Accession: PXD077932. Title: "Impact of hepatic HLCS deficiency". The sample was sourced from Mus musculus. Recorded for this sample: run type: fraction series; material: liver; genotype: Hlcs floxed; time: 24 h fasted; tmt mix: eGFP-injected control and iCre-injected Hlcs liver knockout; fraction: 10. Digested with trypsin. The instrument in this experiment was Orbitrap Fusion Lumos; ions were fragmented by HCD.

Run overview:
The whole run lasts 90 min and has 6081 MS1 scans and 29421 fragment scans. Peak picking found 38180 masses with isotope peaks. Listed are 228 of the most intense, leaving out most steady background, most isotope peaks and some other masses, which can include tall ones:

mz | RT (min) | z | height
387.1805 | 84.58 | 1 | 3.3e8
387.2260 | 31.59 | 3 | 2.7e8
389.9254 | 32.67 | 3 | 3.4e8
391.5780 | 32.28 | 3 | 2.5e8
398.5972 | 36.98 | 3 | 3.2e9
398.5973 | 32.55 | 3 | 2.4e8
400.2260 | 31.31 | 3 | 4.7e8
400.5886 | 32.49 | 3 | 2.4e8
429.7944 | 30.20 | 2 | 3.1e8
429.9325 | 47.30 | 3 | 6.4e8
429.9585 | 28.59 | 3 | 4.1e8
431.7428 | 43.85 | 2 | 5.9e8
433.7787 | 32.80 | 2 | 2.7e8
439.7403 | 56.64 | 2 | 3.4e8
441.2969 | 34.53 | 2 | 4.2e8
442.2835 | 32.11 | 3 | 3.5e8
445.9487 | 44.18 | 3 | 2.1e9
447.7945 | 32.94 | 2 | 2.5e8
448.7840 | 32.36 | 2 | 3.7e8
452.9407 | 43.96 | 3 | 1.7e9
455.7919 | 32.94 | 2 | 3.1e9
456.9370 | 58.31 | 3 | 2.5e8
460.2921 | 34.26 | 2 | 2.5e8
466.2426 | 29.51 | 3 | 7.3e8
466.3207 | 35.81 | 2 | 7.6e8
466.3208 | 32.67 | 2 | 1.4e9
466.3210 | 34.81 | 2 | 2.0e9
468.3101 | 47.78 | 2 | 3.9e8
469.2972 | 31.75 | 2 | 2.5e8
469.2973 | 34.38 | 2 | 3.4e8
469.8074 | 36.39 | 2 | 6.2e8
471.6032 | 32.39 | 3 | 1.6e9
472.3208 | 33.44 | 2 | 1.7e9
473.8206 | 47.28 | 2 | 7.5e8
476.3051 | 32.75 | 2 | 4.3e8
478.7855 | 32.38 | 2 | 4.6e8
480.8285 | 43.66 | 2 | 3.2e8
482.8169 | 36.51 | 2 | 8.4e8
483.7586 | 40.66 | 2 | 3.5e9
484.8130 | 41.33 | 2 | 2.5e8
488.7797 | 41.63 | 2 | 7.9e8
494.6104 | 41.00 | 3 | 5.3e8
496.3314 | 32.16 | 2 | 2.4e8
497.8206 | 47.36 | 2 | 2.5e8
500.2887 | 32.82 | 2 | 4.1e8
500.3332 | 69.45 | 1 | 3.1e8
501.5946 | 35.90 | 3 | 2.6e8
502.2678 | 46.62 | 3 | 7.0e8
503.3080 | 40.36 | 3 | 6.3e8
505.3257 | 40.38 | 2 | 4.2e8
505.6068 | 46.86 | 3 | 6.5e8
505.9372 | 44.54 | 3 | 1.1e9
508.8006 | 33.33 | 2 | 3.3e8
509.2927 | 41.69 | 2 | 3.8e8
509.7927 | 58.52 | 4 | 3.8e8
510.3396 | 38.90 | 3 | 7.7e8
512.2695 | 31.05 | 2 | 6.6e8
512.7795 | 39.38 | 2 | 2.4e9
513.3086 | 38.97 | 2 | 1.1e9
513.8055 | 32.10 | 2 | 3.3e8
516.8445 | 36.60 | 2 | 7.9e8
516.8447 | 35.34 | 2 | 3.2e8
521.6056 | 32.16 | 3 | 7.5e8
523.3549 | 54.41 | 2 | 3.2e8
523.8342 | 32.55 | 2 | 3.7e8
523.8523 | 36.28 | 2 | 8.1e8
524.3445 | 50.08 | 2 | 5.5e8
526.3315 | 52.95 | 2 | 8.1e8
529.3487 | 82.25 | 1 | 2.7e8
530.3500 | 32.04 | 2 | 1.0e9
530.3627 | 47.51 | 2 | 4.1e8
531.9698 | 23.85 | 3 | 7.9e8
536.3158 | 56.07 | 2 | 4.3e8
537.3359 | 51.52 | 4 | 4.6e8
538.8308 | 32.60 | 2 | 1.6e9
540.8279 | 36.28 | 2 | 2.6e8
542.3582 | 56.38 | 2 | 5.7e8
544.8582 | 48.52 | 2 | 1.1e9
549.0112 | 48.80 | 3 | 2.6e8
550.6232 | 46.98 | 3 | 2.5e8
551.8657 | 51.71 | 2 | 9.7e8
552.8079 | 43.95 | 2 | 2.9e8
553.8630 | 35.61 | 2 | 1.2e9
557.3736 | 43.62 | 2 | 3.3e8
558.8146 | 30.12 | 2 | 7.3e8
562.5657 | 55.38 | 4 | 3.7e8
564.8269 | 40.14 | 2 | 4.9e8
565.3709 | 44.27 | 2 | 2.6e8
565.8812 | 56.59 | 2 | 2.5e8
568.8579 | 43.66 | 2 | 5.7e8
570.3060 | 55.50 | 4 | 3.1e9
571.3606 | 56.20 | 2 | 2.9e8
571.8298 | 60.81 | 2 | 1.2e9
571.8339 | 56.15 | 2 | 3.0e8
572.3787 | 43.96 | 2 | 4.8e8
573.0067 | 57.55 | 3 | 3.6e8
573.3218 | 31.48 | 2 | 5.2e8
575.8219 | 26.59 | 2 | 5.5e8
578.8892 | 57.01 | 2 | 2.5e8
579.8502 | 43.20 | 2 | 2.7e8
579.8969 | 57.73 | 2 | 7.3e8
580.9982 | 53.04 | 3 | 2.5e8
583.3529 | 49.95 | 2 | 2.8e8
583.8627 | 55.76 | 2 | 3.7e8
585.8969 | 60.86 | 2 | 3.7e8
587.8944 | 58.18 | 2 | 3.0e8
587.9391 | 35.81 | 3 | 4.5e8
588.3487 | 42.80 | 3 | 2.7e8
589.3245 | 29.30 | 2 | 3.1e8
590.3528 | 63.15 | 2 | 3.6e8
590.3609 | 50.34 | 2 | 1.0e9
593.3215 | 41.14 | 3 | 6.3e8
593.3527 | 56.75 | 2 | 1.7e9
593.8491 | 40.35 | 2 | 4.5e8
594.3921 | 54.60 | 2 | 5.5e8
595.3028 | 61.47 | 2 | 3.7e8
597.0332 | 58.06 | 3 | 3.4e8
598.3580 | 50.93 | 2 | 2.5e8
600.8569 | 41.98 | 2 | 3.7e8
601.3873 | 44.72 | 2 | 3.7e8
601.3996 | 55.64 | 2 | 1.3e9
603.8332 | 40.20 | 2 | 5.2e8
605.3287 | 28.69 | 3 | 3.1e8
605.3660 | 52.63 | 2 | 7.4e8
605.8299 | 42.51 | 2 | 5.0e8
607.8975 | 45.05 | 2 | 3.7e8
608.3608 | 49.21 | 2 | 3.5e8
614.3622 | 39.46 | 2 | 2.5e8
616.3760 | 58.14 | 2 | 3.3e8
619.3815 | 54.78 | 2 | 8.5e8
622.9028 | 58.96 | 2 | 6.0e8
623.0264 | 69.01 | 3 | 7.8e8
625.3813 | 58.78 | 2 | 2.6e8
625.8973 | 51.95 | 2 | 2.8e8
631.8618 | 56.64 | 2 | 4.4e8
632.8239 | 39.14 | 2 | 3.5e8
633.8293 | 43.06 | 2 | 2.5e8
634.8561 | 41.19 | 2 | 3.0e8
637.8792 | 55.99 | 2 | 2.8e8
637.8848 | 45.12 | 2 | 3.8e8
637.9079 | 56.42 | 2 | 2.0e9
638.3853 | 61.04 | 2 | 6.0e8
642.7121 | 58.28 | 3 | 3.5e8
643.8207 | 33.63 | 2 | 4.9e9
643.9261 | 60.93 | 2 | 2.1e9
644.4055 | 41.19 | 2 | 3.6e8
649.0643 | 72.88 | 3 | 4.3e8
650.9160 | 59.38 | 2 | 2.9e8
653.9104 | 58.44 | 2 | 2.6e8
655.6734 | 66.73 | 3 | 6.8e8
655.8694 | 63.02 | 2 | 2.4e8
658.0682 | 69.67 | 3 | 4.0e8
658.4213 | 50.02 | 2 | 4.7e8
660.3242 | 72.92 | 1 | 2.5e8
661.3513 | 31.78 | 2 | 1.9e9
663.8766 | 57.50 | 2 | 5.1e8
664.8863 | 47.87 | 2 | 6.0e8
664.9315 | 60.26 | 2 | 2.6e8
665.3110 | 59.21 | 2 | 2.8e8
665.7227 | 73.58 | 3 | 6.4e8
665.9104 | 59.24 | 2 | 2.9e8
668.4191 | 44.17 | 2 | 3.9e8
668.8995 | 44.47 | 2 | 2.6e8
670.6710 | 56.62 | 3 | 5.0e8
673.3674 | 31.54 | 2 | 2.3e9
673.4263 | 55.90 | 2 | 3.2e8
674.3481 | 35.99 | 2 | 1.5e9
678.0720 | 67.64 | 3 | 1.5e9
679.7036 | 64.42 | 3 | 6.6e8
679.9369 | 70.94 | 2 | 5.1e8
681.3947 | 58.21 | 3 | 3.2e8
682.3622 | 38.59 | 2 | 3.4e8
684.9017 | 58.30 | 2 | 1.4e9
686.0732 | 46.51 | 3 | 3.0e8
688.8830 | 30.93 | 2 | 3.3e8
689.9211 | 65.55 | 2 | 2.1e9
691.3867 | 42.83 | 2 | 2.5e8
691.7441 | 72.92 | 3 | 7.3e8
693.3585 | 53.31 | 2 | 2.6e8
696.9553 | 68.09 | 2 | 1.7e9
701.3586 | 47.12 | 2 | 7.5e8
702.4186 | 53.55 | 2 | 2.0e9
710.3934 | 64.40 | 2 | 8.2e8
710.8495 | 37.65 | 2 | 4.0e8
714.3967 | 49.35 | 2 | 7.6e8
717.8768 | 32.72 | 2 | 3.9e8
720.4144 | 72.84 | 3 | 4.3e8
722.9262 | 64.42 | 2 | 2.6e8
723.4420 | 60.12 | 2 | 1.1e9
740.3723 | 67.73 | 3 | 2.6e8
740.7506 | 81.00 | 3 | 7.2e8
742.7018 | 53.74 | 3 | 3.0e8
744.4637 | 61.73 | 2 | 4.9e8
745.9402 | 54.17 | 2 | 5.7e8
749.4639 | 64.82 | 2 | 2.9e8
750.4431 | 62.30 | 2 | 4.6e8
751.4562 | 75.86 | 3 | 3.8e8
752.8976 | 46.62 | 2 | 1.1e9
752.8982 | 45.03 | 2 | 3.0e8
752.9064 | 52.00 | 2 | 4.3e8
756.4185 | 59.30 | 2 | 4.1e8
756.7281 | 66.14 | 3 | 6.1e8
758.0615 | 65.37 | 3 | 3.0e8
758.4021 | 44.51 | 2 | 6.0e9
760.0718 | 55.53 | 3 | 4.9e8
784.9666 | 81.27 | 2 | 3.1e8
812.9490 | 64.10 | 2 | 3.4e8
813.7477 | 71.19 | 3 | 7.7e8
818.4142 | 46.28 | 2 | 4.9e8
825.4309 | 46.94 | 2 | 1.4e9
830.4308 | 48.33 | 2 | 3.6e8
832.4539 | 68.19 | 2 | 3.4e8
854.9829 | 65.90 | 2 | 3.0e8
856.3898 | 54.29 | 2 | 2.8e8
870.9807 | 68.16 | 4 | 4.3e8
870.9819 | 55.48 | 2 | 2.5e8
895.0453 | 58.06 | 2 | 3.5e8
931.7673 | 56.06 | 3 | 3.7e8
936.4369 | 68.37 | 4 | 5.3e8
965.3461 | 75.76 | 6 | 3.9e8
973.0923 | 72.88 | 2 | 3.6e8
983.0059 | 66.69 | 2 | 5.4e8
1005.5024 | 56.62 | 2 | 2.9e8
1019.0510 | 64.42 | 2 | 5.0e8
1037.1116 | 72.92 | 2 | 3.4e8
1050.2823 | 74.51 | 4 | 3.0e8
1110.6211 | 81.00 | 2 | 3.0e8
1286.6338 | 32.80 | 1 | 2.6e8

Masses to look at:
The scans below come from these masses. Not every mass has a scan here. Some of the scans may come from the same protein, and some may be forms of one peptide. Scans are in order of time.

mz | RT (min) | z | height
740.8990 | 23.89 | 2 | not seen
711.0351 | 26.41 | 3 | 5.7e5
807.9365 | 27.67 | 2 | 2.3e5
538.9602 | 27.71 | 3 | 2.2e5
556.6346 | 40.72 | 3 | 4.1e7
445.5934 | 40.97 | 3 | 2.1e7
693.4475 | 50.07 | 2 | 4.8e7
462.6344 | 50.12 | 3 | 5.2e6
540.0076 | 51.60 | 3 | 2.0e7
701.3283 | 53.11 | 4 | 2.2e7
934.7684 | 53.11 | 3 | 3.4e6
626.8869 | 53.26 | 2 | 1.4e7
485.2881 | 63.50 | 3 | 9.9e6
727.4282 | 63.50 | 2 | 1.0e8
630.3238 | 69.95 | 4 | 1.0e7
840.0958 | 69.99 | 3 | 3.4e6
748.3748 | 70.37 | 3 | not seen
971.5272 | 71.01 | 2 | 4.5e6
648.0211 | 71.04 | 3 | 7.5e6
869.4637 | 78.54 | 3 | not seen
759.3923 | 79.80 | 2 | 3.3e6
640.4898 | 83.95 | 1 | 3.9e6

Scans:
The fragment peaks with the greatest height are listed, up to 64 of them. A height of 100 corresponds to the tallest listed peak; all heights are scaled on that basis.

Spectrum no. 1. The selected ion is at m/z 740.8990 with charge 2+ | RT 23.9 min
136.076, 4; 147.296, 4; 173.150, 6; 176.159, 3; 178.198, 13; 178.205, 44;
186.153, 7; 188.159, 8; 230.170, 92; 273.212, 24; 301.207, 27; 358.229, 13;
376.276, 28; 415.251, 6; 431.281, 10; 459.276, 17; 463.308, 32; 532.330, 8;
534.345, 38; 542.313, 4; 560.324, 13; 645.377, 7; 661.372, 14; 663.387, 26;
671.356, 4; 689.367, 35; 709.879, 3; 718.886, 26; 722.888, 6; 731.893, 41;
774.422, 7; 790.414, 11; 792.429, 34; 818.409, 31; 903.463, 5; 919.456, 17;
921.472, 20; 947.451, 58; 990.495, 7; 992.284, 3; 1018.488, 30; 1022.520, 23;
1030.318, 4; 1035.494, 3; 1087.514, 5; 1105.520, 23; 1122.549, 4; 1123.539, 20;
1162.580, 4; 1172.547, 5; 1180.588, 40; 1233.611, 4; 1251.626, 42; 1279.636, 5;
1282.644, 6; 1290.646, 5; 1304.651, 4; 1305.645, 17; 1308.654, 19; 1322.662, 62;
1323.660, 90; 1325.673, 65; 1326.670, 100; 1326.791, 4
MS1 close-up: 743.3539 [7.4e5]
Sequences that fit:
#1 [TMT6plex]-AGTTEEEASK[TMT6plex] (0.99)
Protein: Diacylglycerol kinase theta (Dgkq, Q6P5E8)
What each peak is: 376.276: y1+, 463.308: y2+, 534.345: y3+, 663.387: y4+, 792.429: y5+, 921.472: y6+, 1022.520: y7+, 1180.588: y9+, 301.207: b1+, 358.229: b2+, 459.276: b3+, 560.324: b4+, 689.367: b5+, 818.409: b6+, 947.451: b7+, 1018.488: b8+, 1105.520: b9+, 645.377: y4-H2O+, 774.422: y5-H2O+, 903.463: y6-H2O+, 1162.580: y9-H2O+, 542.313: b4-H2O+, 671.356: b5-H2O+, 1087.514: b9-H2O+, 273.212: a1+, 431.281: a3+, 532.330: a4+, 661.372: a5+, 790.414: a6+, 919.456: a7+, 990.495: a8+, 731.893: p-H2O++, 230.170: tag ion

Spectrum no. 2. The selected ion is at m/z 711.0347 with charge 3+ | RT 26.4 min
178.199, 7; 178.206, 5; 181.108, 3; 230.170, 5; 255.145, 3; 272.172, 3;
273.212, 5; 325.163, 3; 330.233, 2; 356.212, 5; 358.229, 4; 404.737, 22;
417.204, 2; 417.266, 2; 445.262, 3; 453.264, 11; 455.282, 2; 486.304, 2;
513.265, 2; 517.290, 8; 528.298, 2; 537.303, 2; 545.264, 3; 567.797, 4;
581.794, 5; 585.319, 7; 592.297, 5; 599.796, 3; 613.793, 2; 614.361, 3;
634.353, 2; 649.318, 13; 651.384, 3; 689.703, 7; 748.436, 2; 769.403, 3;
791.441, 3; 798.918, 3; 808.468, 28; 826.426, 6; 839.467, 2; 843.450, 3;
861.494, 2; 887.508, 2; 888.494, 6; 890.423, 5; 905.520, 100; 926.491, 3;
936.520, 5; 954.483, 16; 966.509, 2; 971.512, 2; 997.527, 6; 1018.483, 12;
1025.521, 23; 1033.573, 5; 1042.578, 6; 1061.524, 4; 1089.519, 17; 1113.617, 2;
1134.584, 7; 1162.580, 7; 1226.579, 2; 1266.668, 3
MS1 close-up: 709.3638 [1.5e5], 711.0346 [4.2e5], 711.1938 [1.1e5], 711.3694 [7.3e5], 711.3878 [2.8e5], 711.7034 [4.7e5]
Sequences that fit:
#1 [TMT6plex]-QSM[Oxidation]GPSGQAHPPPQTLPR (0.99)
Protein: RNA-binding protein 12 (Rbm12, Q8R4X3)
What each peak is: 272.172: y2+, 486.304: y4+, 614.361: y5+, 356.212: y6++, 808.468: y7+, 404.737: y7++, 905.520: y8+, 453.264: y8++, 1042.578: y9+, 1113.617: y10+, 358.229: b1+, 445.262: b2+, 592.297: b3+, 649.318: b4+, 890.423: b7+, 1018.483: b8+, 1089.519: b9+, 1226.579: b10+, 613.793: b10++, 255.145: y2-NH3+, 791.441: y7-NH3+, 887.508: y8-H2O+, 888.494: y8-NH3+, 528.298: b3-CH4SO+, 585.319: b4-CH4SO+, 769.403: b6-CH4SO+, 826.426: b7-CH4SO+, 954.483: b8-CH4SO+, 1025.521: b9-CH4SO+, 1162.580: b10-CH4SO+, 330.233: a1+, 417.266: a2+, 1061.524: a9+, 689.703: p-CH4SO+++, 537.303: int PPQTL, 634.353: int PPPQTL, 230.170: tag ion

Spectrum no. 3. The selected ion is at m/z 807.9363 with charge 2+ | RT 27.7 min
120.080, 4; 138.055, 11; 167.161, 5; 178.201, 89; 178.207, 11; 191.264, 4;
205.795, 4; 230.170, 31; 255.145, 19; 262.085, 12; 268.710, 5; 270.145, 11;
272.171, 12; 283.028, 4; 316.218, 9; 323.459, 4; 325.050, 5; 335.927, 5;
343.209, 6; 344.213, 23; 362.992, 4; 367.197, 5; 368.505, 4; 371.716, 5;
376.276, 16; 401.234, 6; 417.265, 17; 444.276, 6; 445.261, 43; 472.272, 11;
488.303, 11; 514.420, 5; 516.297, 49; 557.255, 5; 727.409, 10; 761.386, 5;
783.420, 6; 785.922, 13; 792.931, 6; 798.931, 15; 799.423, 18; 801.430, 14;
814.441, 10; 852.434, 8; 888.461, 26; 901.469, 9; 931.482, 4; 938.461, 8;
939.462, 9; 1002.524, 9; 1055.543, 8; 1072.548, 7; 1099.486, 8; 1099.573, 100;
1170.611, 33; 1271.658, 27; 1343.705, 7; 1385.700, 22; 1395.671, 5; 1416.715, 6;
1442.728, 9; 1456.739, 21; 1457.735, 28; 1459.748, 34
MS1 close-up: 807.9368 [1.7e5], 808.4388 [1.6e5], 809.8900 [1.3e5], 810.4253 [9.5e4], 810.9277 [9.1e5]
Sequences that fit:
#1 [TMT6plex]-NTAPTSSPSVTAPR (0.99)
Protein: Fetuin-B (Fetub, Q9QXC1)
What each peak is: 272.171: y2+, 343.209: y3+, 727.409: y7+, 814.441: y8+, 901.469: y9+, 1002.524: y10+, 1099.573: y11+, 1170.611: y12+, 1271.658: y13+, 344.213: b1+, 445.261: b2+, 516.297: b3+, 801.430: b6+, 888.461: b7+, 1072.548: b9+, 1343.705: b12+, 255.145: y2-NH3+, 783.420: b6-H2O+, 316.218: a1+, 417.265: a2+, 488.303: a3+, 798.931: p-H2O++, 799.423: p-NH3++, 270.145: int TAP, 557.255: int PTSSPS, 230.170: tag ion

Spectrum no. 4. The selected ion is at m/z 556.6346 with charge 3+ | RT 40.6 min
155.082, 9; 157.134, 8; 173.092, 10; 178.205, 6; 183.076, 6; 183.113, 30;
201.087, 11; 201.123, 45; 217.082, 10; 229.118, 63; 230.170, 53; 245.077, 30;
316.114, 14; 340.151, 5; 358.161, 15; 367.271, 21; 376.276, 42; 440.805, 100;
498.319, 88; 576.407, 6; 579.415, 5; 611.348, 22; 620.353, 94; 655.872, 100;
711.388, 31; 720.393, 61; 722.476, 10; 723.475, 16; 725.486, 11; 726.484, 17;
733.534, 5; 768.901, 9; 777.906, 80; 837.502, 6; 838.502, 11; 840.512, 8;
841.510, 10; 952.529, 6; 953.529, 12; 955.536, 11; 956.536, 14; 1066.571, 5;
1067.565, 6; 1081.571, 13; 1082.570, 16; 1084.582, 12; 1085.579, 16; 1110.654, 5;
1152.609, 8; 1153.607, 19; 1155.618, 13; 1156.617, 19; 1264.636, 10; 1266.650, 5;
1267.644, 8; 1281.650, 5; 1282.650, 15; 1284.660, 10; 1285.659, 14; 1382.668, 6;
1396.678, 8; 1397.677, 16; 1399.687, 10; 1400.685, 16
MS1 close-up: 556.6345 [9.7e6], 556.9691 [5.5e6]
Sequences that fit:
#1 LDEAEDDFK[TMT6plex]K[TMT6plex] (0.99)
Protein: DnaJ homolog subfamily C member 3 (Dnajc3, Q91YW3)
What each peak is: 376.276: y1+, 733.534: y2+, 367.271: y2++, 440.805: y3++, 498.319: y4++, 1110.654: y5+, 620.353: y6++, 655.872: y7++, 720.393: y8++, 777.906: y9++, 229.118: b2+, 358.161: b3+, 611.348: y6-H2O++, 711.388: y8-H2O++, 768.901: y9-H2O++, 340.151: b3-H2O+, 201.123: a2+, 173.092: int EA-CO, 183.076: int EA-H2O, 201.087: int EA, 217.082: int DE-CO, 245.077: int DE, 316.114: int DEA, 230.170: tag ion

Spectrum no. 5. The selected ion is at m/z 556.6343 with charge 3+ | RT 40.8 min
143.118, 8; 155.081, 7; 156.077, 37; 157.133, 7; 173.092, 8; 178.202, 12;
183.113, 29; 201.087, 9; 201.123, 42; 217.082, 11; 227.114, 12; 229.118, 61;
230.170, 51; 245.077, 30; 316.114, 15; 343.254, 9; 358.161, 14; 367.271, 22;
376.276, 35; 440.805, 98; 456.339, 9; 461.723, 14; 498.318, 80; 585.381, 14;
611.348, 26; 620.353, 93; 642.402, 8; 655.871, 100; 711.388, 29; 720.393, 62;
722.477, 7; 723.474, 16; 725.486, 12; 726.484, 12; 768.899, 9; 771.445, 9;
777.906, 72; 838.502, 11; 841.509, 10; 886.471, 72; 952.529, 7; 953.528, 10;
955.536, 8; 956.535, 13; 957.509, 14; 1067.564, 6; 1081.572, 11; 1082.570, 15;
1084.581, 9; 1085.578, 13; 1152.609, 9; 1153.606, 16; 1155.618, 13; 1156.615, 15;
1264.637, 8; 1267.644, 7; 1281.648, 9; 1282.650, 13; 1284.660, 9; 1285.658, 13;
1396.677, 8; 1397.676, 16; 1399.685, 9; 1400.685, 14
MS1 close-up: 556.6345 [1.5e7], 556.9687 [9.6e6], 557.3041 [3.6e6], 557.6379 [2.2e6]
Same precursor as scan 4 and at about the same time. Recurring here: that scan's y1+, y2++, y3++, y4++, y6++, y7++, y8++ and y9++.
Sequences that fit:
#1 LDEAEDDFK[TMT6plex]K[TMT6plex] (0.99)
Protein: DnaJ homolog subfamily C member 3 (Dnajc3, Q91YW3)
What each peak is: 376.276: y1+, 367.271: y2++, 440.805: y3++, 498.318: y4++, 620.353: y6++, 655.871: y7++, 720.393: y8++, 777.906: y9++, 229.118: b2+, 358.161: b3+, 611.348: y6-H2O++, 711.388: y8-H2O++, 768.899: y9-H2O++, 201.123: a2+, 173.092: int EA-CO, 201.087: int EA, 217.082: int DE-CO, 245.077: int DE, 316.114: int DEA, 230.170: tag ion

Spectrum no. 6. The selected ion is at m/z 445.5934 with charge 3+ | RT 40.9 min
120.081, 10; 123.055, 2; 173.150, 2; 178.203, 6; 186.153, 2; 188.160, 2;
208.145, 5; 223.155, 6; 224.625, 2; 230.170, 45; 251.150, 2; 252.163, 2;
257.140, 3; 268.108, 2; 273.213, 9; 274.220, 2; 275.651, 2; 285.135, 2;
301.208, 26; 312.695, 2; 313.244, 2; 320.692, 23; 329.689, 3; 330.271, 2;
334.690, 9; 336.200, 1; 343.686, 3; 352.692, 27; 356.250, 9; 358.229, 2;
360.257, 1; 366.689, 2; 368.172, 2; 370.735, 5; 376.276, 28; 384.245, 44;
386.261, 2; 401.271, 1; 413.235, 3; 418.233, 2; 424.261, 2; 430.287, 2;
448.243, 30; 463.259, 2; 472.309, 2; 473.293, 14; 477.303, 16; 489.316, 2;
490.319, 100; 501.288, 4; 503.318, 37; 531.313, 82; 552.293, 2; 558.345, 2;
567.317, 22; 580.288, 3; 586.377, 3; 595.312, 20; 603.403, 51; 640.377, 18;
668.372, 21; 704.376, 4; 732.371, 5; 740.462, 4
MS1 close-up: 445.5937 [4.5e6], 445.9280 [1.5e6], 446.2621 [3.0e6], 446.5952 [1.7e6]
Sequences that fit:
#1 [TMT6plex]-AM[Oxidation]FHINK[TMT6plex] (0.99)
Protein: Fetuin-B (Fetub, Q9QXC1)
What each peak is: 376.276: y1+, 490.319: y2+, 603.403: y3+, 740.462: y4+, 370.735: y4++, 301.208: b1+, 448.243: b2+, 595.312: b3+, 732.371: b4+, 366.689: b4++, 472.309: y2-H2O+, 473.293: y2-NH3+, 586.377: y3-NH3+, 384.245: b2-CH4SO+, 531.313: b3-CH4SO+, 668.372: b4-CH4SO+, 273.213: a1+, 567.317: a3+, 704.376: a4+, 424.261: p-CH4SO+++, 223.155: int HI-CO, 251.150: int HI, 257.140: int FH-CO, 285.135: int FH, 120.081: imm(F), 230.170: tag ion

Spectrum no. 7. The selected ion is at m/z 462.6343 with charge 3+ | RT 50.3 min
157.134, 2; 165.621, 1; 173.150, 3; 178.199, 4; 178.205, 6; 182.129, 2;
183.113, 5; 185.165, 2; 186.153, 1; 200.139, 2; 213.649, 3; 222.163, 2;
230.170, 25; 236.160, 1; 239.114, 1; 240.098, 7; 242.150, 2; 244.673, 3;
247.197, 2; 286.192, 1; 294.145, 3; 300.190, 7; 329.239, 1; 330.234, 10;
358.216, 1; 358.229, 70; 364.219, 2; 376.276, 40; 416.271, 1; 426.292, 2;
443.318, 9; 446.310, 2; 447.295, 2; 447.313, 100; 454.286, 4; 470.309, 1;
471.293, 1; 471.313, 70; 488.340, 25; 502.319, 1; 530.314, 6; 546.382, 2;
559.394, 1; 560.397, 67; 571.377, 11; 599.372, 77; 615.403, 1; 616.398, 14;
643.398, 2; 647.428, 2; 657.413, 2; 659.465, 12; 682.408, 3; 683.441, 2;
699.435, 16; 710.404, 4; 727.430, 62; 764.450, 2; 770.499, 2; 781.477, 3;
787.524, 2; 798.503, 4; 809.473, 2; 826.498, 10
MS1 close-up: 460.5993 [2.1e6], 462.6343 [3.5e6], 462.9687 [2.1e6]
Sequences that fit:
#1 [TMT6plex]-QLQQVIAK[TMT6plex] (0.99)
Protein: Fibrinogen alpha chain (Fga, E9PV24)
What each peak is: 376.276: y1+, 447.313: y2+, 560.397: y3+, 659.465: y4+, 330.234: y4++, 787.524: y5+, 358.229: b1+, 471.313: b2+, 599.372: b3+, 727.430: b4+, 826.498: b5+, 770.499: y5-NH3+, 454.286: b2-NH3+, 710.404: b4-NH3+, 809.473: b5-NH3+, 443.318: a2+, 571.377: a3+, 699.435: a4+, 798.503: a5+, 242.150: int LQ, 230.170: tag ion

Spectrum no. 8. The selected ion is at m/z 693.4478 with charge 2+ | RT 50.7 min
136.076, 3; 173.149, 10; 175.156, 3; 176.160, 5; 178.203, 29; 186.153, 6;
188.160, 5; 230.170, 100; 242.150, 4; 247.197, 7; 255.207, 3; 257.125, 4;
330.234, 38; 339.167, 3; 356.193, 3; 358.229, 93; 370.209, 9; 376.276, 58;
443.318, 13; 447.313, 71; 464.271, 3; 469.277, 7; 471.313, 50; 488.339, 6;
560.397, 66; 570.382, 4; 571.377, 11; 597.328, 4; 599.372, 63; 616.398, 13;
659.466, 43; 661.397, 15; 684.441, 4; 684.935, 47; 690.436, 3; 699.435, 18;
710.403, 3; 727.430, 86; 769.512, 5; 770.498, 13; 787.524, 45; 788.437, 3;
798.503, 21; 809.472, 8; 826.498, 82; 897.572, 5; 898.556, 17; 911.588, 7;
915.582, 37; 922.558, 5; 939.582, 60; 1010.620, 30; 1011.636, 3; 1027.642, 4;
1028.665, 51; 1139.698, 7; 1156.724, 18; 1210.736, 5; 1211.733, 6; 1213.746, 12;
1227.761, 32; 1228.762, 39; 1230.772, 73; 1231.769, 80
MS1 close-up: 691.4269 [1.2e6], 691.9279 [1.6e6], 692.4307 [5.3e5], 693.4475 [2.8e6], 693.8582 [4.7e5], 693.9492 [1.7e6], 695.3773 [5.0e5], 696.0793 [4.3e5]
The same neutral mass as scan 7, in a different charge state and at about the same time. Shared peaks include that scan's b4+, b5+, y1+, y2+, y3+, y4+, y4++ and y5+.
Sequences that fit:
#1 [TMT6plex]-QLQQVIAK[TMT6plex] (0.99)
Protein: Fibrinogen alpha chain (Fga, E9PV24)
What each peak is: 376.276: y1+, 447.313: y2+, 560.397: y3+, 659.466: y4+, 330.234: y4++, 787.524: y5+, 915.582: y6+, 1028.665: y7+, 358.229: b1+, 471.313: b2+, 599.372: b3+, 727.430: b4+, 826.498: b5+, 939.582: b6+, 1010.620: b7+, 770.498: y5-NH3+, 898.556: y6-NH3+, 1011.636: y7-NH3+, 710.403: b4-NH3+, 809.472: b5-NH3+, 922.558: b6-NH3+, 443.318: a2+, 571.377: a3+, 699.435: a4+, 798.503: a5+, 911.588: a6+, 684.441: p-H2O++, 684.935: p-NH3++, 242.150: int LQ, 257.125: int QQ, 356.193: int QQV, 370.209: int LQQ, 469.277: int LQQV, 230.170: tag ion

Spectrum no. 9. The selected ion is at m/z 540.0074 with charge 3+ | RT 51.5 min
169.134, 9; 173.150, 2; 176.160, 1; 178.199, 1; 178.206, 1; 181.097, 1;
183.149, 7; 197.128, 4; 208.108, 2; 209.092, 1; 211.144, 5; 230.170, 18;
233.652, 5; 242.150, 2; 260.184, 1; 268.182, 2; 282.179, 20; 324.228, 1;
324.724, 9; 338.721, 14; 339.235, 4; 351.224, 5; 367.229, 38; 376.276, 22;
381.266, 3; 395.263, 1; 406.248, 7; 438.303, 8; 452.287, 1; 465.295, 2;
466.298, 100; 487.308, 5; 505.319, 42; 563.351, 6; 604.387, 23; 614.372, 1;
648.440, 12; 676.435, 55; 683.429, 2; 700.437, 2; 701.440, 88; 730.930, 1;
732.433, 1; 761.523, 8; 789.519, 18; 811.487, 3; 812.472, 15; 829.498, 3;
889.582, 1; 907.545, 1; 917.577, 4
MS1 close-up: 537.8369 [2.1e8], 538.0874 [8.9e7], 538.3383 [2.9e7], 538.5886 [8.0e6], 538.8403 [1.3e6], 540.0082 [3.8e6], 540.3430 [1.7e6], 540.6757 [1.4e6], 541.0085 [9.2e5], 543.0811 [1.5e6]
Sequences that fit:
#1 [TMT6plex]-HVPLIQPVEK[TMT6plex] (0.99)
Protein: Fetuin-B (Fetub, Q9QXC1)
What each peak is: 376.276: y1+, 505.319: y2+, 604.387: y3+, 701.440: y4+, 351.224: y4++, 829.498: y5+, 367.229: b1+, 466.298: b2+, 233.652: b2++, 563.351: b3+, 282.179: b3++, 676.435: b4+, 338.721: b4++, 789.519: b5+, 395.263: b5++, 917.577: b6+, 487.308: y2-H2O+, 683.429: y4-H2O+, 811.487: y5-H2O+, 812.472: y5-NH3+, 406.248: y5-H2O++, 339.235: a1+, 438.303: a2+, 648.440: a4+, 761.523: a5+, 889.582: a6+, 169.134: int VP-CO, 183.149: int PL-CO, 197.128: int VP, 211.144: int PL, 242.150: int IQ, 324.228: int PLI, 452.287: int PLIQ, 230.170: tag ion

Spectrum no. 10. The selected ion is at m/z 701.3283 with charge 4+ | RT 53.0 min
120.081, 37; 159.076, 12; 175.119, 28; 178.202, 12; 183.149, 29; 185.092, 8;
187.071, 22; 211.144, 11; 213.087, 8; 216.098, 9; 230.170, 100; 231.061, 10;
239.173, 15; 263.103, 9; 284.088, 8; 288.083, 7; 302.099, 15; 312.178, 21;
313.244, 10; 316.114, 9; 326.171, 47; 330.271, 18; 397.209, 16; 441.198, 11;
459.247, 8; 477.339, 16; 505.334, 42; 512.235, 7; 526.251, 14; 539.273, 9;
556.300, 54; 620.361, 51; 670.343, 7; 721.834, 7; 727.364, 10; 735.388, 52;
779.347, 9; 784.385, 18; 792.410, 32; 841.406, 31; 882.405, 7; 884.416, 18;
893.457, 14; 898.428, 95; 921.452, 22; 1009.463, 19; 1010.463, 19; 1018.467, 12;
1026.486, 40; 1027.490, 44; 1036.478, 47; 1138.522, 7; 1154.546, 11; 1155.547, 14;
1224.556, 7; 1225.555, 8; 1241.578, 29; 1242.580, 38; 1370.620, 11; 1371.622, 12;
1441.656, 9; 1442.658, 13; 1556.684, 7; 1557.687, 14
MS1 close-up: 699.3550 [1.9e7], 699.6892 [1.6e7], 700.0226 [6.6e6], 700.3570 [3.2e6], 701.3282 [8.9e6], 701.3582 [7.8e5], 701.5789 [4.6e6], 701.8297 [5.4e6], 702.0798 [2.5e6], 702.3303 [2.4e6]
Sequences that fit:
#1 K[TMT6plex]FDDGEDPLDAESQQGGGGNPFHR (0.98)
Protein: DnaJ homolog subfamily C member 3 (Dnajc3, Q91YW3)
What each peak is: 175.119: y1+, 312.178: y2+, 459.247: y3+, 556.300: y4+, 670.343: y5+, 727.364: y6+, 784.385: y7+, 841.406: y8+, 898.428: y9+, 1026.486: y10+, 1154.546: y11+, 1241.578: y12+, 1370.620: y13+, 1441.656: y14+, 1556.684: y15+, 505.334: b2+, 620.361: b3+, 735.388: b4+, 792.410: b5+, 921.452: b6+, 1036.478: b7+, 539.273: y4-NH3+, 1009.463: y10-NH3+, 1224.556: y12-NH3+, 1018.467: b7-H2O+, 330.271: a1+, 477.339: a2+, 893.457: a6+, 159.076: int GE-CO, 183.149: int PL-CO, 185.092: int DP-CO, 187.071: int GE, 211.144: int PL, 213.087: int DP, 216.098: int SQ, 231.061: int DD, 263.103: int FD, 284.088: int DGE-H2O, 288.083: int DDG, 302.099: int DGE, 316.114: int DAE, 326.171: int DPL, 397.209: int PLDA, 441.198: int DPLD, 526.251: int PLDAE, 120.081: imm(F), 230.170: tag ion, 1010.463: y10-NH3+ iso1, 1027.490: y10+ iso1, 1155.547: y11+ iso1, 1225.555: y12-NH3+ iso1, 1242.580: y12+ iso1, 1371.622: y13+ iso1, 1442.658: y14+ iso1

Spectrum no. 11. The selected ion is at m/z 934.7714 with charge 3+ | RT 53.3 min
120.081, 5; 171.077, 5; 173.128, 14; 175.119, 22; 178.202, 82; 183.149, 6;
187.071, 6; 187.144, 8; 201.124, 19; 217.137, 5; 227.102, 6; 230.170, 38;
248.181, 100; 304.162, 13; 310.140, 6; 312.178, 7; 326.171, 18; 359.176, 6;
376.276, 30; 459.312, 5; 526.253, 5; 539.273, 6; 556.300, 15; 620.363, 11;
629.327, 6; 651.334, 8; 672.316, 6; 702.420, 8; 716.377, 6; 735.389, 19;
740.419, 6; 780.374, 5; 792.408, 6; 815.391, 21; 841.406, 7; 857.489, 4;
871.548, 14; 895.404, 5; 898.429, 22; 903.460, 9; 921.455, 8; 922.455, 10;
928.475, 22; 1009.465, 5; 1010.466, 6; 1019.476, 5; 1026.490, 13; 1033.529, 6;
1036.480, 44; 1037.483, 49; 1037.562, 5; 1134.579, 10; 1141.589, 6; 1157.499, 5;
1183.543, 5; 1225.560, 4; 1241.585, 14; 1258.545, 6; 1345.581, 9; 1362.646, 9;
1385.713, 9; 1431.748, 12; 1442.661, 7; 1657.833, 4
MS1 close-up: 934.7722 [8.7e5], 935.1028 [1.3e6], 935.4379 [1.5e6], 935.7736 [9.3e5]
The same neutral mass as scan 10, at another charge and at about the same time. The peaks in common include scan 10's b7+, y1+, y2+, y4+, y8+, y9+, y10+ and y12+.
Sequences that fit:
#1 K[TMT6plex]FDDGEDPLDAESQQGGGGNPFHR (0.98)
Protein: DnaJ homolog subfamily C member 3 (Dnajc3, Q91YW3)
What each peak is: 175.119: y1+, 312.178: y2+, 556.300: y4+, 841.406: y8+, 898.429: y9+, 1026.490: y10+, 1241.585: y12+, 620.363: b3+, 735.389: b4+, 792.408: b5+, 921.455: b6+, 1036.480: b7+, 539.273: y4-NH3+, 1009.465: y10-NH3+, 672.316: b10-H2O++, 326.171: int DPL, 526.253: int PLDAE, 120.081: imm(F), 230.170: tag ion, 1010.466: y10-NH3+ iso1, 1037.483: b7+ iso1

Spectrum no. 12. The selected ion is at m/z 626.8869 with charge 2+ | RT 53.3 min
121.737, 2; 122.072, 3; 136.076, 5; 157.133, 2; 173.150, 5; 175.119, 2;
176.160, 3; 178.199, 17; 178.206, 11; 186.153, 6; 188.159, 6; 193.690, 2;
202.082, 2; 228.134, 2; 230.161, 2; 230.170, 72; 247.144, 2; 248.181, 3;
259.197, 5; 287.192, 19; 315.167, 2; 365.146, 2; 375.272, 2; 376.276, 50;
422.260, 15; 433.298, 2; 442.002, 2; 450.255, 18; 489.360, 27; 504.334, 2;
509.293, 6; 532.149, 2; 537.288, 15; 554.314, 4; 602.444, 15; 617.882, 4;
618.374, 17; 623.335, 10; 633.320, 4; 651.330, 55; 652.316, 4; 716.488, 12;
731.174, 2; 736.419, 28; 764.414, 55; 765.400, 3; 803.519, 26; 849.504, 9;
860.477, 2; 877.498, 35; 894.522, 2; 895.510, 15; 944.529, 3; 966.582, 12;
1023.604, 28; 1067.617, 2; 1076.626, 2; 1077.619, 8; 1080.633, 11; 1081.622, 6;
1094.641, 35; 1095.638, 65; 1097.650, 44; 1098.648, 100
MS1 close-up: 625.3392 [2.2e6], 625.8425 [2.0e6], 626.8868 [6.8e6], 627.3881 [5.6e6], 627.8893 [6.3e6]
Sequences that fit:
#1 [TMT6plex]-GYSNLLK[TMT6plex] (0.99)
Protein: Probable ATP-dependent RNA helicase DDX5 (Ddx5, Q61656)
What each peak is: 376.276: y1+, 489.360: y2+, 602.444: y3+, 716.488: y4+, 803.519: y5+, 966.582: y6+, 287.192: b1+, 450.255: b2+, 537.288: b3+, 651.330: b4+, 764.414: b5+, 877.498: b6+, 633.320: b4-H2O+, 860.477: b6-NH3+, 259.197: a1+, 422.260: a2+, 509.293: a3+, 623.335: a4+, 736.419: a5+, 849.504: a6+, 617.882: p-H2O++, 618.374: p-NH3++, 202.082: int SN, 228.134: int NL, 315.167: int SNL, 365.146: int YSN, 136.076: imm(Y), 230.170: tag ion

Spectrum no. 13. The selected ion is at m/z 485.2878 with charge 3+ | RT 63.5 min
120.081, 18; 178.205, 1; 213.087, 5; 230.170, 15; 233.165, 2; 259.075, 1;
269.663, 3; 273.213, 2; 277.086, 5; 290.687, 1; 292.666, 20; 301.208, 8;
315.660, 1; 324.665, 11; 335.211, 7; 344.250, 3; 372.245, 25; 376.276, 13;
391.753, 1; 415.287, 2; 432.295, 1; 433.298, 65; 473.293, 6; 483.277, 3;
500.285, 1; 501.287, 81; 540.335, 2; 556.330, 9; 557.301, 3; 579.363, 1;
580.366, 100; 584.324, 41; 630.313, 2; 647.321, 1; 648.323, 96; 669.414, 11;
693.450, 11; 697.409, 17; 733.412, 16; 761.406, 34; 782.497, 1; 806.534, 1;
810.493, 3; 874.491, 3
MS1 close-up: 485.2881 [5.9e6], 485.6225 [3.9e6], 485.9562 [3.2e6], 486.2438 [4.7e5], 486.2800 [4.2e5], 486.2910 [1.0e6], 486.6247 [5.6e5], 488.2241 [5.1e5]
Sequences that fit:
#1 [TMT6plex]-AAEM[Oxidation]LLFGK[TMT6plex] (0.99)
Protein: Enoyl-CoA delta isomerase 2 (Eci2, Q9WUR2) (or a close relative)
What each peak is: 376.276: y1+, 433.298: y2+, 580.366: y3+, 290.687: y3++, 693.450: y4+, 806.534: y5+, 301.208: b1+, 372.245: b2+, 501.287: b3+, 648.323: b4+, 761.406: b5+, 874.491: b6+, 415.287: y2-H2O+, 483.277: b3-H2O+, 584.324: b4-CH4SO+, 630.313: b4-H2O+, 697.409: b5-CH4SO+, 810.493: b6-CH4SO+, 273.213: a1+, 344.250: a2+, 473.293: a3+, 733.412: a5+, 259.075: int EM[Oxidation]-H2O, 277.086: int EM[Oxidation], 120.081: imm(F), 230.170: tag ion

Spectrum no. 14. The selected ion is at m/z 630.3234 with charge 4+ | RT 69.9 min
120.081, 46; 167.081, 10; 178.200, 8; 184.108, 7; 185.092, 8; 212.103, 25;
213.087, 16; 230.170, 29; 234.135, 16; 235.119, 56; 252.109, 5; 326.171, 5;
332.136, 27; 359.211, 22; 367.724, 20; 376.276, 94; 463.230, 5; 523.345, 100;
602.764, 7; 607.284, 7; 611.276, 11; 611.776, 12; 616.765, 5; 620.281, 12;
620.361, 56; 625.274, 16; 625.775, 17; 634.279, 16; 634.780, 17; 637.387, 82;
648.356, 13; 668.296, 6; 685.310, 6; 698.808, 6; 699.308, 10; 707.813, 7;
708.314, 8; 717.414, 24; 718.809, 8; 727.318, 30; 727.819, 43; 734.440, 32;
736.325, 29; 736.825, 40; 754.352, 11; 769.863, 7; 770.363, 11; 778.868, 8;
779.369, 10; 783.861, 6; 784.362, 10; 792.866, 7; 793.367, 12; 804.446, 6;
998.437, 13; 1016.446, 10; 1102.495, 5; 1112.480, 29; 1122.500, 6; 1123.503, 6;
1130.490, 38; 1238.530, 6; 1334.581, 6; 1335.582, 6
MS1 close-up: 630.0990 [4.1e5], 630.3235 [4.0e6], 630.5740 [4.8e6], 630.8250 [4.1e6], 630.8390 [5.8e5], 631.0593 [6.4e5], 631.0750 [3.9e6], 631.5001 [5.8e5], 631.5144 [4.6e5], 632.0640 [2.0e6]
Sequences that fit:
#1 HPDLSGFFDNHFGLISPNFK[TMT6plex] (0.99)
Protein: Fibrinogen alpha chain (Fga, E9PV24)
What each peak is: 376.276: y1+, 523.345: y2+, 637.387: y3+, 734.440: y4+, 367.724: y4++, 235.119: b2+, 463.230: b4+, 607.284: b6+, 754.352: b7+, 1016.446: b9+, 1130.490: b10+, 634.279: b11++, 707.813: b12++, 736.325: b13++, 792.866: b14++, 620.361: y3-NH3+, 717.414: y4-NH3+, 359.211: y4-NH3++, 804.446: y5-NH3+, 332.136: b3-H2O+, 998.437: b9-H2O+, 1112.480: b10-H2O+, 625.274: b11-H2O++, 698.808: b12-H2O++, 727.318: b13-H2O++, 783.861: b14-H2O++, 1102.495: a10+, 167.081: int SP-H2O, 184.108: int PN-CO, 185.092: int SP, 212.103: int PN, 213.087: int PD, 252.109: int NH, 326.171: int PDL, 120.081: imm(F), 230.170: tag ion, 625.775: b11-H2O++ iso1, 634.780: b11++ iso1, 699.308: b12-H2O++ iso1, 708.314: b12++ iso1, 727.819: b13-H2O++ iso1, 736.825: b13++ iso1, 784.362: b14-H2O++ iso1, 793.367: b14++ iso1

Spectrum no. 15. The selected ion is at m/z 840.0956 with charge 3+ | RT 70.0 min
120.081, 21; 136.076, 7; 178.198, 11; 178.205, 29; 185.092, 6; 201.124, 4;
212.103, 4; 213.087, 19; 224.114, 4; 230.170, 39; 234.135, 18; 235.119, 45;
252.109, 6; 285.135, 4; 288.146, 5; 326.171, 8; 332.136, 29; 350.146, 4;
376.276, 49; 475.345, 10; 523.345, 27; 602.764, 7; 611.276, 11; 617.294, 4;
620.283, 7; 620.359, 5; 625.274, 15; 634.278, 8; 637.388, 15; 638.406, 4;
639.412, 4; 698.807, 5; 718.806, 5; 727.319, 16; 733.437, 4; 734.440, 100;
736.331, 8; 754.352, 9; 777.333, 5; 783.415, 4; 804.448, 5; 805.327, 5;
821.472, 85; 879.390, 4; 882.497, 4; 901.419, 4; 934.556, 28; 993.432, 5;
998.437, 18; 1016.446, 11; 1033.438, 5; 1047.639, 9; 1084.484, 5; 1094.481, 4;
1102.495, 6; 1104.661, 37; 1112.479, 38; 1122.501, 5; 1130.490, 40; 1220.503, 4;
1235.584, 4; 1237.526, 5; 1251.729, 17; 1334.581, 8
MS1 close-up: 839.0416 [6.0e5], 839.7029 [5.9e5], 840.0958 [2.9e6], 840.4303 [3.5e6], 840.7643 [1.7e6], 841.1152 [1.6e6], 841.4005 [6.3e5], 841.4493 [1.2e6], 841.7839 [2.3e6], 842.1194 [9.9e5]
Same neutral mass as scan 14, at another charge and at about the same time. The peaks in common include scan 14's b7+, b9+, b10+, b11++, y1+, y2+, y3+ and y4+.
Sequences that fit:
#1 HPDLSGFFDNHFGLISPNFK[TMT6plex] (0.99)
Protein: Fibrinogen alpha chain (Fga, E9PV24)
What each peak is: 376.276: y1+, 523.345: y2+, 637.388: y3+, 734.440: y4+, 821.472: y5+, 934.556: y6+, 1047.639: y7+, 1104.661: y8+, 1251.729: y9+, 235.119: b2+, 350.146: b3+, 754.352: b7+, 901.419: b8+, 1016.446: b9+, 1130.490: b10+, 634.278: b11++, 620.359: y3-NH3+, 804.448: y5-NH3+, 332.136: b3-H2O+, 998.437: b9-H2O+, 1112.479: b10-H2O+, 625.274: b11-H2O++, 698.807: b12-H2O++, 727.319: b13-H2O++, 1102.495: a10+, 185.092: int SP, 201.124: int LS, 212.103: int PN, 213.087: int PD, 224.114: int NH-CO, 252.109: int NH, 285.135: int HF, 326.171: int PDL, 617.294: int PDLSGF, 120.081: imm(F), 230.170: tag ion

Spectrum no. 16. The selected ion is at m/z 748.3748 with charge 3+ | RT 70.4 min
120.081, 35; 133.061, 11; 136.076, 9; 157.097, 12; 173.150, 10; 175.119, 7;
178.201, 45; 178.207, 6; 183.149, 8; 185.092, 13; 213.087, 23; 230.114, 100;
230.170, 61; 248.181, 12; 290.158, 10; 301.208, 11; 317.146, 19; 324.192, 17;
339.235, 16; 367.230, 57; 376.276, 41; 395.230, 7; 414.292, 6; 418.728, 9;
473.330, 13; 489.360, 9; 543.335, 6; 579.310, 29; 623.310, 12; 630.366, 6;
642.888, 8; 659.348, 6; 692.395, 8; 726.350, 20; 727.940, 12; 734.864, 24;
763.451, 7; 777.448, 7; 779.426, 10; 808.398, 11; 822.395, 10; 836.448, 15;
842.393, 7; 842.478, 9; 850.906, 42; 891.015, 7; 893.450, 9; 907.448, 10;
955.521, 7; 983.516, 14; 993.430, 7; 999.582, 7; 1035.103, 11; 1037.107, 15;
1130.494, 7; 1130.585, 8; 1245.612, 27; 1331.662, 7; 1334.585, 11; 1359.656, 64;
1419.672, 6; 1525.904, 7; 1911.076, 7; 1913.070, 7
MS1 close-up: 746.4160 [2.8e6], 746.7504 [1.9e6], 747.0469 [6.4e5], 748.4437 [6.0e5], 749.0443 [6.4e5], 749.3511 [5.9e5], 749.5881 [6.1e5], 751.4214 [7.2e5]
Sequences that fit:
#1 [TMT6plex]-HPDLSGFFDNHFGLISPN (0.99)
Protein: Fibrinogen alpha chain (Fga, E9PV24)
What each peak is: 133.061: y1+, 230.114: y2+, 317.146: y3+, 367.230: b1+, 579.310: b3+, 290.158: b3++, 692.395: b4+, 779.426: b5+, 836.448: b6+, 418.728: b6++, 983.516: b7+, 1130.585: b8+, 1245.612: b9+, 623.310: b9++, 1359.656: b10+, 822.395: b12++, 850.906: b13++, 907.448: b14++, 213.087: y2-NH3+, 842.393: b13-NH3++, 339.235: a1+, 955.521: a7+, 1331.662: a10+, 157.097: int SP-CO, 185.092: int SP, 120.081: imm(F), 230.170: tag ion

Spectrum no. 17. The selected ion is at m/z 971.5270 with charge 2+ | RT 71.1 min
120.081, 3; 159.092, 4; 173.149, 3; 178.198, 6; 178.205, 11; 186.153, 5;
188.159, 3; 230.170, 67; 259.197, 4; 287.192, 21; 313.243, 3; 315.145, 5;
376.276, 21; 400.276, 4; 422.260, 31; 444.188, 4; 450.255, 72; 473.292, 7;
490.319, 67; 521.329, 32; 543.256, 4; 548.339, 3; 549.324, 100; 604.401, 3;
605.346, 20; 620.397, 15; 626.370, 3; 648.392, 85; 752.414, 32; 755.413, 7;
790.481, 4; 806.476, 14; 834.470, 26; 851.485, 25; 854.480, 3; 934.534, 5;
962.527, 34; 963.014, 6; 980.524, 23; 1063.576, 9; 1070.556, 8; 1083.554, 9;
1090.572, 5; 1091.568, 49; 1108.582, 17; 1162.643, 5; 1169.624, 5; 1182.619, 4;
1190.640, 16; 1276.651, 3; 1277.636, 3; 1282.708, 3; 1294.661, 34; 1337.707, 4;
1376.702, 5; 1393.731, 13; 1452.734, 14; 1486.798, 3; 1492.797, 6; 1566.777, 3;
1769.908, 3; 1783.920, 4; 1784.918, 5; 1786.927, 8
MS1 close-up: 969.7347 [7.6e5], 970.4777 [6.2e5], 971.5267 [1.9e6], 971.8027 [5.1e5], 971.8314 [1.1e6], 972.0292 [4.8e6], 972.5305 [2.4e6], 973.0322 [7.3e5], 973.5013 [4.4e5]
Sequences that fit:
#1 [TMT6plex]-GYVVWQEVFDNK[TMT6plex] (0.99)
Protein: Beta-hexosaminidase subunit alpha (Hexa, P29416)
What each peak is: 376.276: y1+, 490.319: y2+, 605.346: y3+, 752.414: y4+, 851.485: y5+, 980.524: y6+, 1108.582: y7+, 1294.661: y8+, 1393.731: y9+, 1492.797: y10+, 287.192: b1+, 450.255: b2+, 549.324: b3+, 648.392: b4+, 834.470: b5+, 962.527: b6+, 1091.568: b7+, 1190.640: b8+, 1337.707: b9+, 1452.734: b10+, 1566.777: b11+, 473.292: y2-NH3+, 1090.572: y7-H2O+, 1276.651: y8-H2O+, 1277.636: y8-NH3+, 1376.702: y9-NH3+, 259.197: a1+, 422.260: a2+, 521.329: a3+, 620.397: a4+, 806.476: a5+, 934.534: a6+, 1063.576: a7+, 1162.643: a8+, 963.014: p-NH3++, 315.145: int WQ, 444.188: int WQE, 543.256: int VWQE, 120.081: imm(F), 159.092: imm(W), 230.170: tag ion

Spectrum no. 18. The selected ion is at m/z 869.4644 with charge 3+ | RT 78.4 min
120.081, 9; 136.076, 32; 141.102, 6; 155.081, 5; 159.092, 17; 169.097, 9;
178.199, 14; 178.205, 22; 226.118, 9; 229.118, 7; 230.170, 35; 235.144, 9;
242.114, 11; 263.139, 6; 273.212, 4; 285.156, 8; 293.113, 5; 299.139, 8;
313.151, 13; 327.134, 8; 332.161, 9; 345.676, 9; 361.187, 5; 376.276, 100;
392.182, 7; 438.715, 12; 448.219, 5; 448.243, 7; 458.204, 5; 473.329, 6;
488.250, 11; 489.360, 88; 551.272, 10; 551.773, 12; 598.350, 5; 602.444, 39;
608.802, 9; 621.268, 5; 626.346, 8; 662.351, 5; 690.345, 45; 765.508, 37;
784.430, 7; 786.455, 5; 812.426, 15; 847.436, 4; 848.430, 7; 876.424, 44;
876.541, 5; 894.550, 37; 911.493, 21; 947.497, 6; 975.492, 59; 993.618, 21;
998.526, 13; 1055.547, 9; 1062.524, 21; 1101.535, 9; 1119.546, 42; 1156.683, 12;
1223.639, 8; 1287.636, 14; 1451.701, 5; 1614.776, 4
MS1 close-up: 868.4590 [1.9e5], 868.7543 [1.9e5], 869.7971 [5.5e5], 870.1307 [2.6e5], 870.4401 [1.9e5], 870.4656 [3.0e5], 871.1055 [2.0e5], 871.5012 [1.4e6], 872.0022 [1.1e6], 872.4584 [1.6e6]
Sequences that fit:
#1 [TMT6plex]-AM[Oxidation]NQWVSGPAYYVEYLIK[TMT6plex] (0.99)
Protein: Fetuin-B (Fetub, Q9QXC1)
What each peak is: 376.276: y1+, 489.360: y2+, 602.444: y3+, 765.508: y4+, 894.550: y5+, 993.618: y6+, 1156.683: y7+, 448.243: b2+, 690.345: b4+, 876.424: b5+, 975.492: b6+, 1062.524: b7+, 1119.546: b8+, 1287.636: b10+, 876.541: y5-H2O+, 626.346: b4-CH4SO+, 812.426: b5-CH4SO+, 911.493: b6-CH4SO+, 998.526: b7-CH4SO+, 1055.547: b8-CH4SO+, 1101.535: b8-H2O+, 1223.639: b10-CH4SO+, 273.212: a1+, 662.351: a4+, 848.430: a5+, 947.497: a6+, 141.102: int PA-CO, 155.081: int GP, 169.097: int PA, 226.118: int GPA, 229.118: int VE, 235.144: int YV-CO, 242.114: int SGP, 263.139: int YV, 293.113: int EY, 299.139: int YY-CO, 313.151: int SGPA, 327.134: int YY, 332.161: int PAY, 392.182: int YVE, 136.076: imm(Y), 159.092: imm(W), 230.170: tag ion

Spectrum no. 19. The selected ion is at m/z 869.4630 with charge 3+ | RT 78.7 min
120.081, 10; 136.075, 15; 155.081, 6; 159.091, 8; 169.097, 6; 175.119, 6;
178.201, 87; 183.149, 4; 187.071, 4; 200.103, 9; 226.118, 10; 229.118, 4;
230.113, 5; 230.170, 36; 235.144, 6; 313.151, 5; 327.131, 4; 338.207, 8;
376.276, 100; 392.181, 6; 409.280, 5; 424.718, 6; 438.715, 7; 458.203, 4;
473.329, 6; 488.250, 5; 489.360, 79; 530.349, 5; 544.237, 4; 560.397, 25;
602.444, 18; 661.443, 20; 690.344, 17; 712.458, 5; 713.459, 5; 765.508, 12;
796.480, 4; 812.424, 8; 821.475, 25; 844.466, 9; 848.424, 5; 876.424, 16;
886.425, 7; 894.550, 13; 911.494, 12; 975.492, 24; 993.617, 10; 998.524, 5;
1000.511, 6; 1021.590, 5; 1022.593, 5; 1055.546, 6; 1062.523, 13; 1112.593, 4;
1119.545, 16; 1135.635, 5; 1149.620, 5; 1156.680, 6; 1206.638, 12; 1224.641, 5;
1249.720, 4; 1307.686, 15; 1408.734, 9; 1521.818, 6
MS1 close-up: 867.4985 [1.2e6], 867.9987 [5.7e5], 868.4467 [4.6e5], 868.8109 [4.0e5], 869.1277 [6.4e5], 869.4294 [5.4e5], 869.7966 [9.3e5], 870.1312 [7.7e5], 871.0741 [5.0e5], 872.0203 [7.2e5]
The same precursor as scan 18 and at about the same time. Recurring here: that scan's b8+, y1+, y2+, y3+, y4+, y5+, y6+ and y7+.
Sequences that fit:
#1 [TMT6plex]-AM[Oxidation]NQWVSGPAYYVEYLIK[TMT6plex] (0.99)
Protein: Fetuin-B (Fetub, Q9QXC1)
What each peak is: 376.276: y1+, 489.360: y2+, 602.444: y3+, 765.508: y4+, 894.550: y5+, 993.617: y6+, 1156.680: y7+, 690.344: b4+, 876.424: b5+, 975.492: b6+, 1062.523: b7+, 1119.545: b8+, 812.424: b5-CH4SO+, 911.494: b6-CH4SO+, 998.524: b7-CH4SO+, 1055.546: b8-CH4SO+, 848.424: a5+, 155.081: int GP, 169.097: int PA, 226.118: int GPA, 229.118: int VE, 313.151: int SGPA, 327.131: int YY, 392.181: int YVE, 136.075: imm(Y), 159.091: imm(W), 230.170: tag ion

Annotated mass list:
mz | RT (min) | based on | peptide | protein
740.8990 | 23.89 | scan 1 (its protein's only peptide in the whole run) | [TMT6plex]-AGTTEEEASK[TMT6plex] | Dgkq (rests on one peptide)
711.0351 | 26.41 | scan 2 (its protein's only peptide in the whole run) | [TMT6plex]-QSM[Oxidation]GPSGQAHPPPQTLPR | Rbm12 (rests on one peptide)
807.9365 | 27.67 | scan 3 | [TMT6plex]-NTAPTSSPSVTAPR | Fetub
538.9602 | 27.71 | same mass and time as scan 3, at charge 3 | [TMT6plex]-NTAPTSSPSVTAPR | Fetub
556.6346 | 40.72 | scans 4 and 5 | LDEAEDDFK[TMT6plex]K[TMT6plex] | Dnajc3
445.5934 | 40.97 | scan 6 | [TMT6plex]-AM[Oxidation]FHINK[TMT6plex] | Fetub
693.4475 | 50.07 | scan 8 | [TMT6plex]-QLQQVIAK[TMT6plex] | Fga
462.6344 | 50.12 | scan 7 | [TMT6plex]-QLQQVIAK[TMT6plex] | Fga
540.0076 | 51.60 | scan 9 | [TMT6plex]-HVPLIQPVEK[TMT6plex] | Fetub
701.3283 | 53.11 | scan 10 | K[TMT6plex]FDDGEDPLDAESQQGGGGNPFHR | Dnajc3
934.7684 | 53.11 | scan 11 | K[TMT6plex]FDDGEDPLDAESQQGGGGNPFHR | Dnajc3
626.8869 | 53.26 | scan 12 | [TMT6plex]-GYSNLLK[TMT6plex] | Ddx5
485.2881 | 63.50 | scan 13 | [TMT6plex]-AAEM[Oxidation]LLFGK[TMT6plex] | Eci2 (or a close relative)
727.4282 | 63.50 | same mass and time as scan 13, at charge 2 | [TMT6plex]-AAEM[Oxidation]LLFGK[TMT6plex] | Eci2 (or a close relative)
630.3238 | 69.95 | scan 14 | HPDLSGFFDNHFGLISPNFK[TMT6plex] | Fga
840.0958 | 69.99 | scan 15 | HPDLSGFFDNHFGLISPNFK[TMT6plex] | Fga
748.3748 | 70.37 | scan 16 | [TMT6plex]-HPDLSGFFDNHFGLISPN | Fga
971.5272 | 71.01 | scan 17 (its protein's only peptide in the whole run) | [TMT6plex]-GYVVWQEVFDNK[TMT6plex] | Hexa (rests on one peptide)
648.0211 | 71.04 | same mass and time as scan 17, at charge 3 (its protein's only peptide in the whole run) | [TMT6plex]-GYVVWQEVFDNK[TMT6plex] | Hexa (rests on one peptide)
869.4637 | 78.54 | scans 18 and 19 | [TMT6plex]-AM[Oxidation]NQWVSGPAYYVEYLIK[TMT6plex] | Fetub
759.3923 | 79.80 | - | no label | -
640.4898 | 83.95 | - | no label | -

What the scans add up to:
- Scans 3, 6, 9, 18 and 19: 4 peptides of Fetuin-B (Fetub, Q9QXC1). These scans cover residues 122-128, 196-213, 248-257 and 291-304 of its 388 residues.
- Scans 4, 5, 10 and 11: 2 peptides of DnaJ homolog subfamily C member 3 (Dnajc3, Q91YW3). These scans cover residues 121-130 and 457-480 of its 504 residues.
- Scans 7, 8, 14, 15 and 16: 3 peptides of Fibrinogen alpha chain (Fga, E9PV24). These scans cover residues 204-211 and 461-480 of its 789 residues.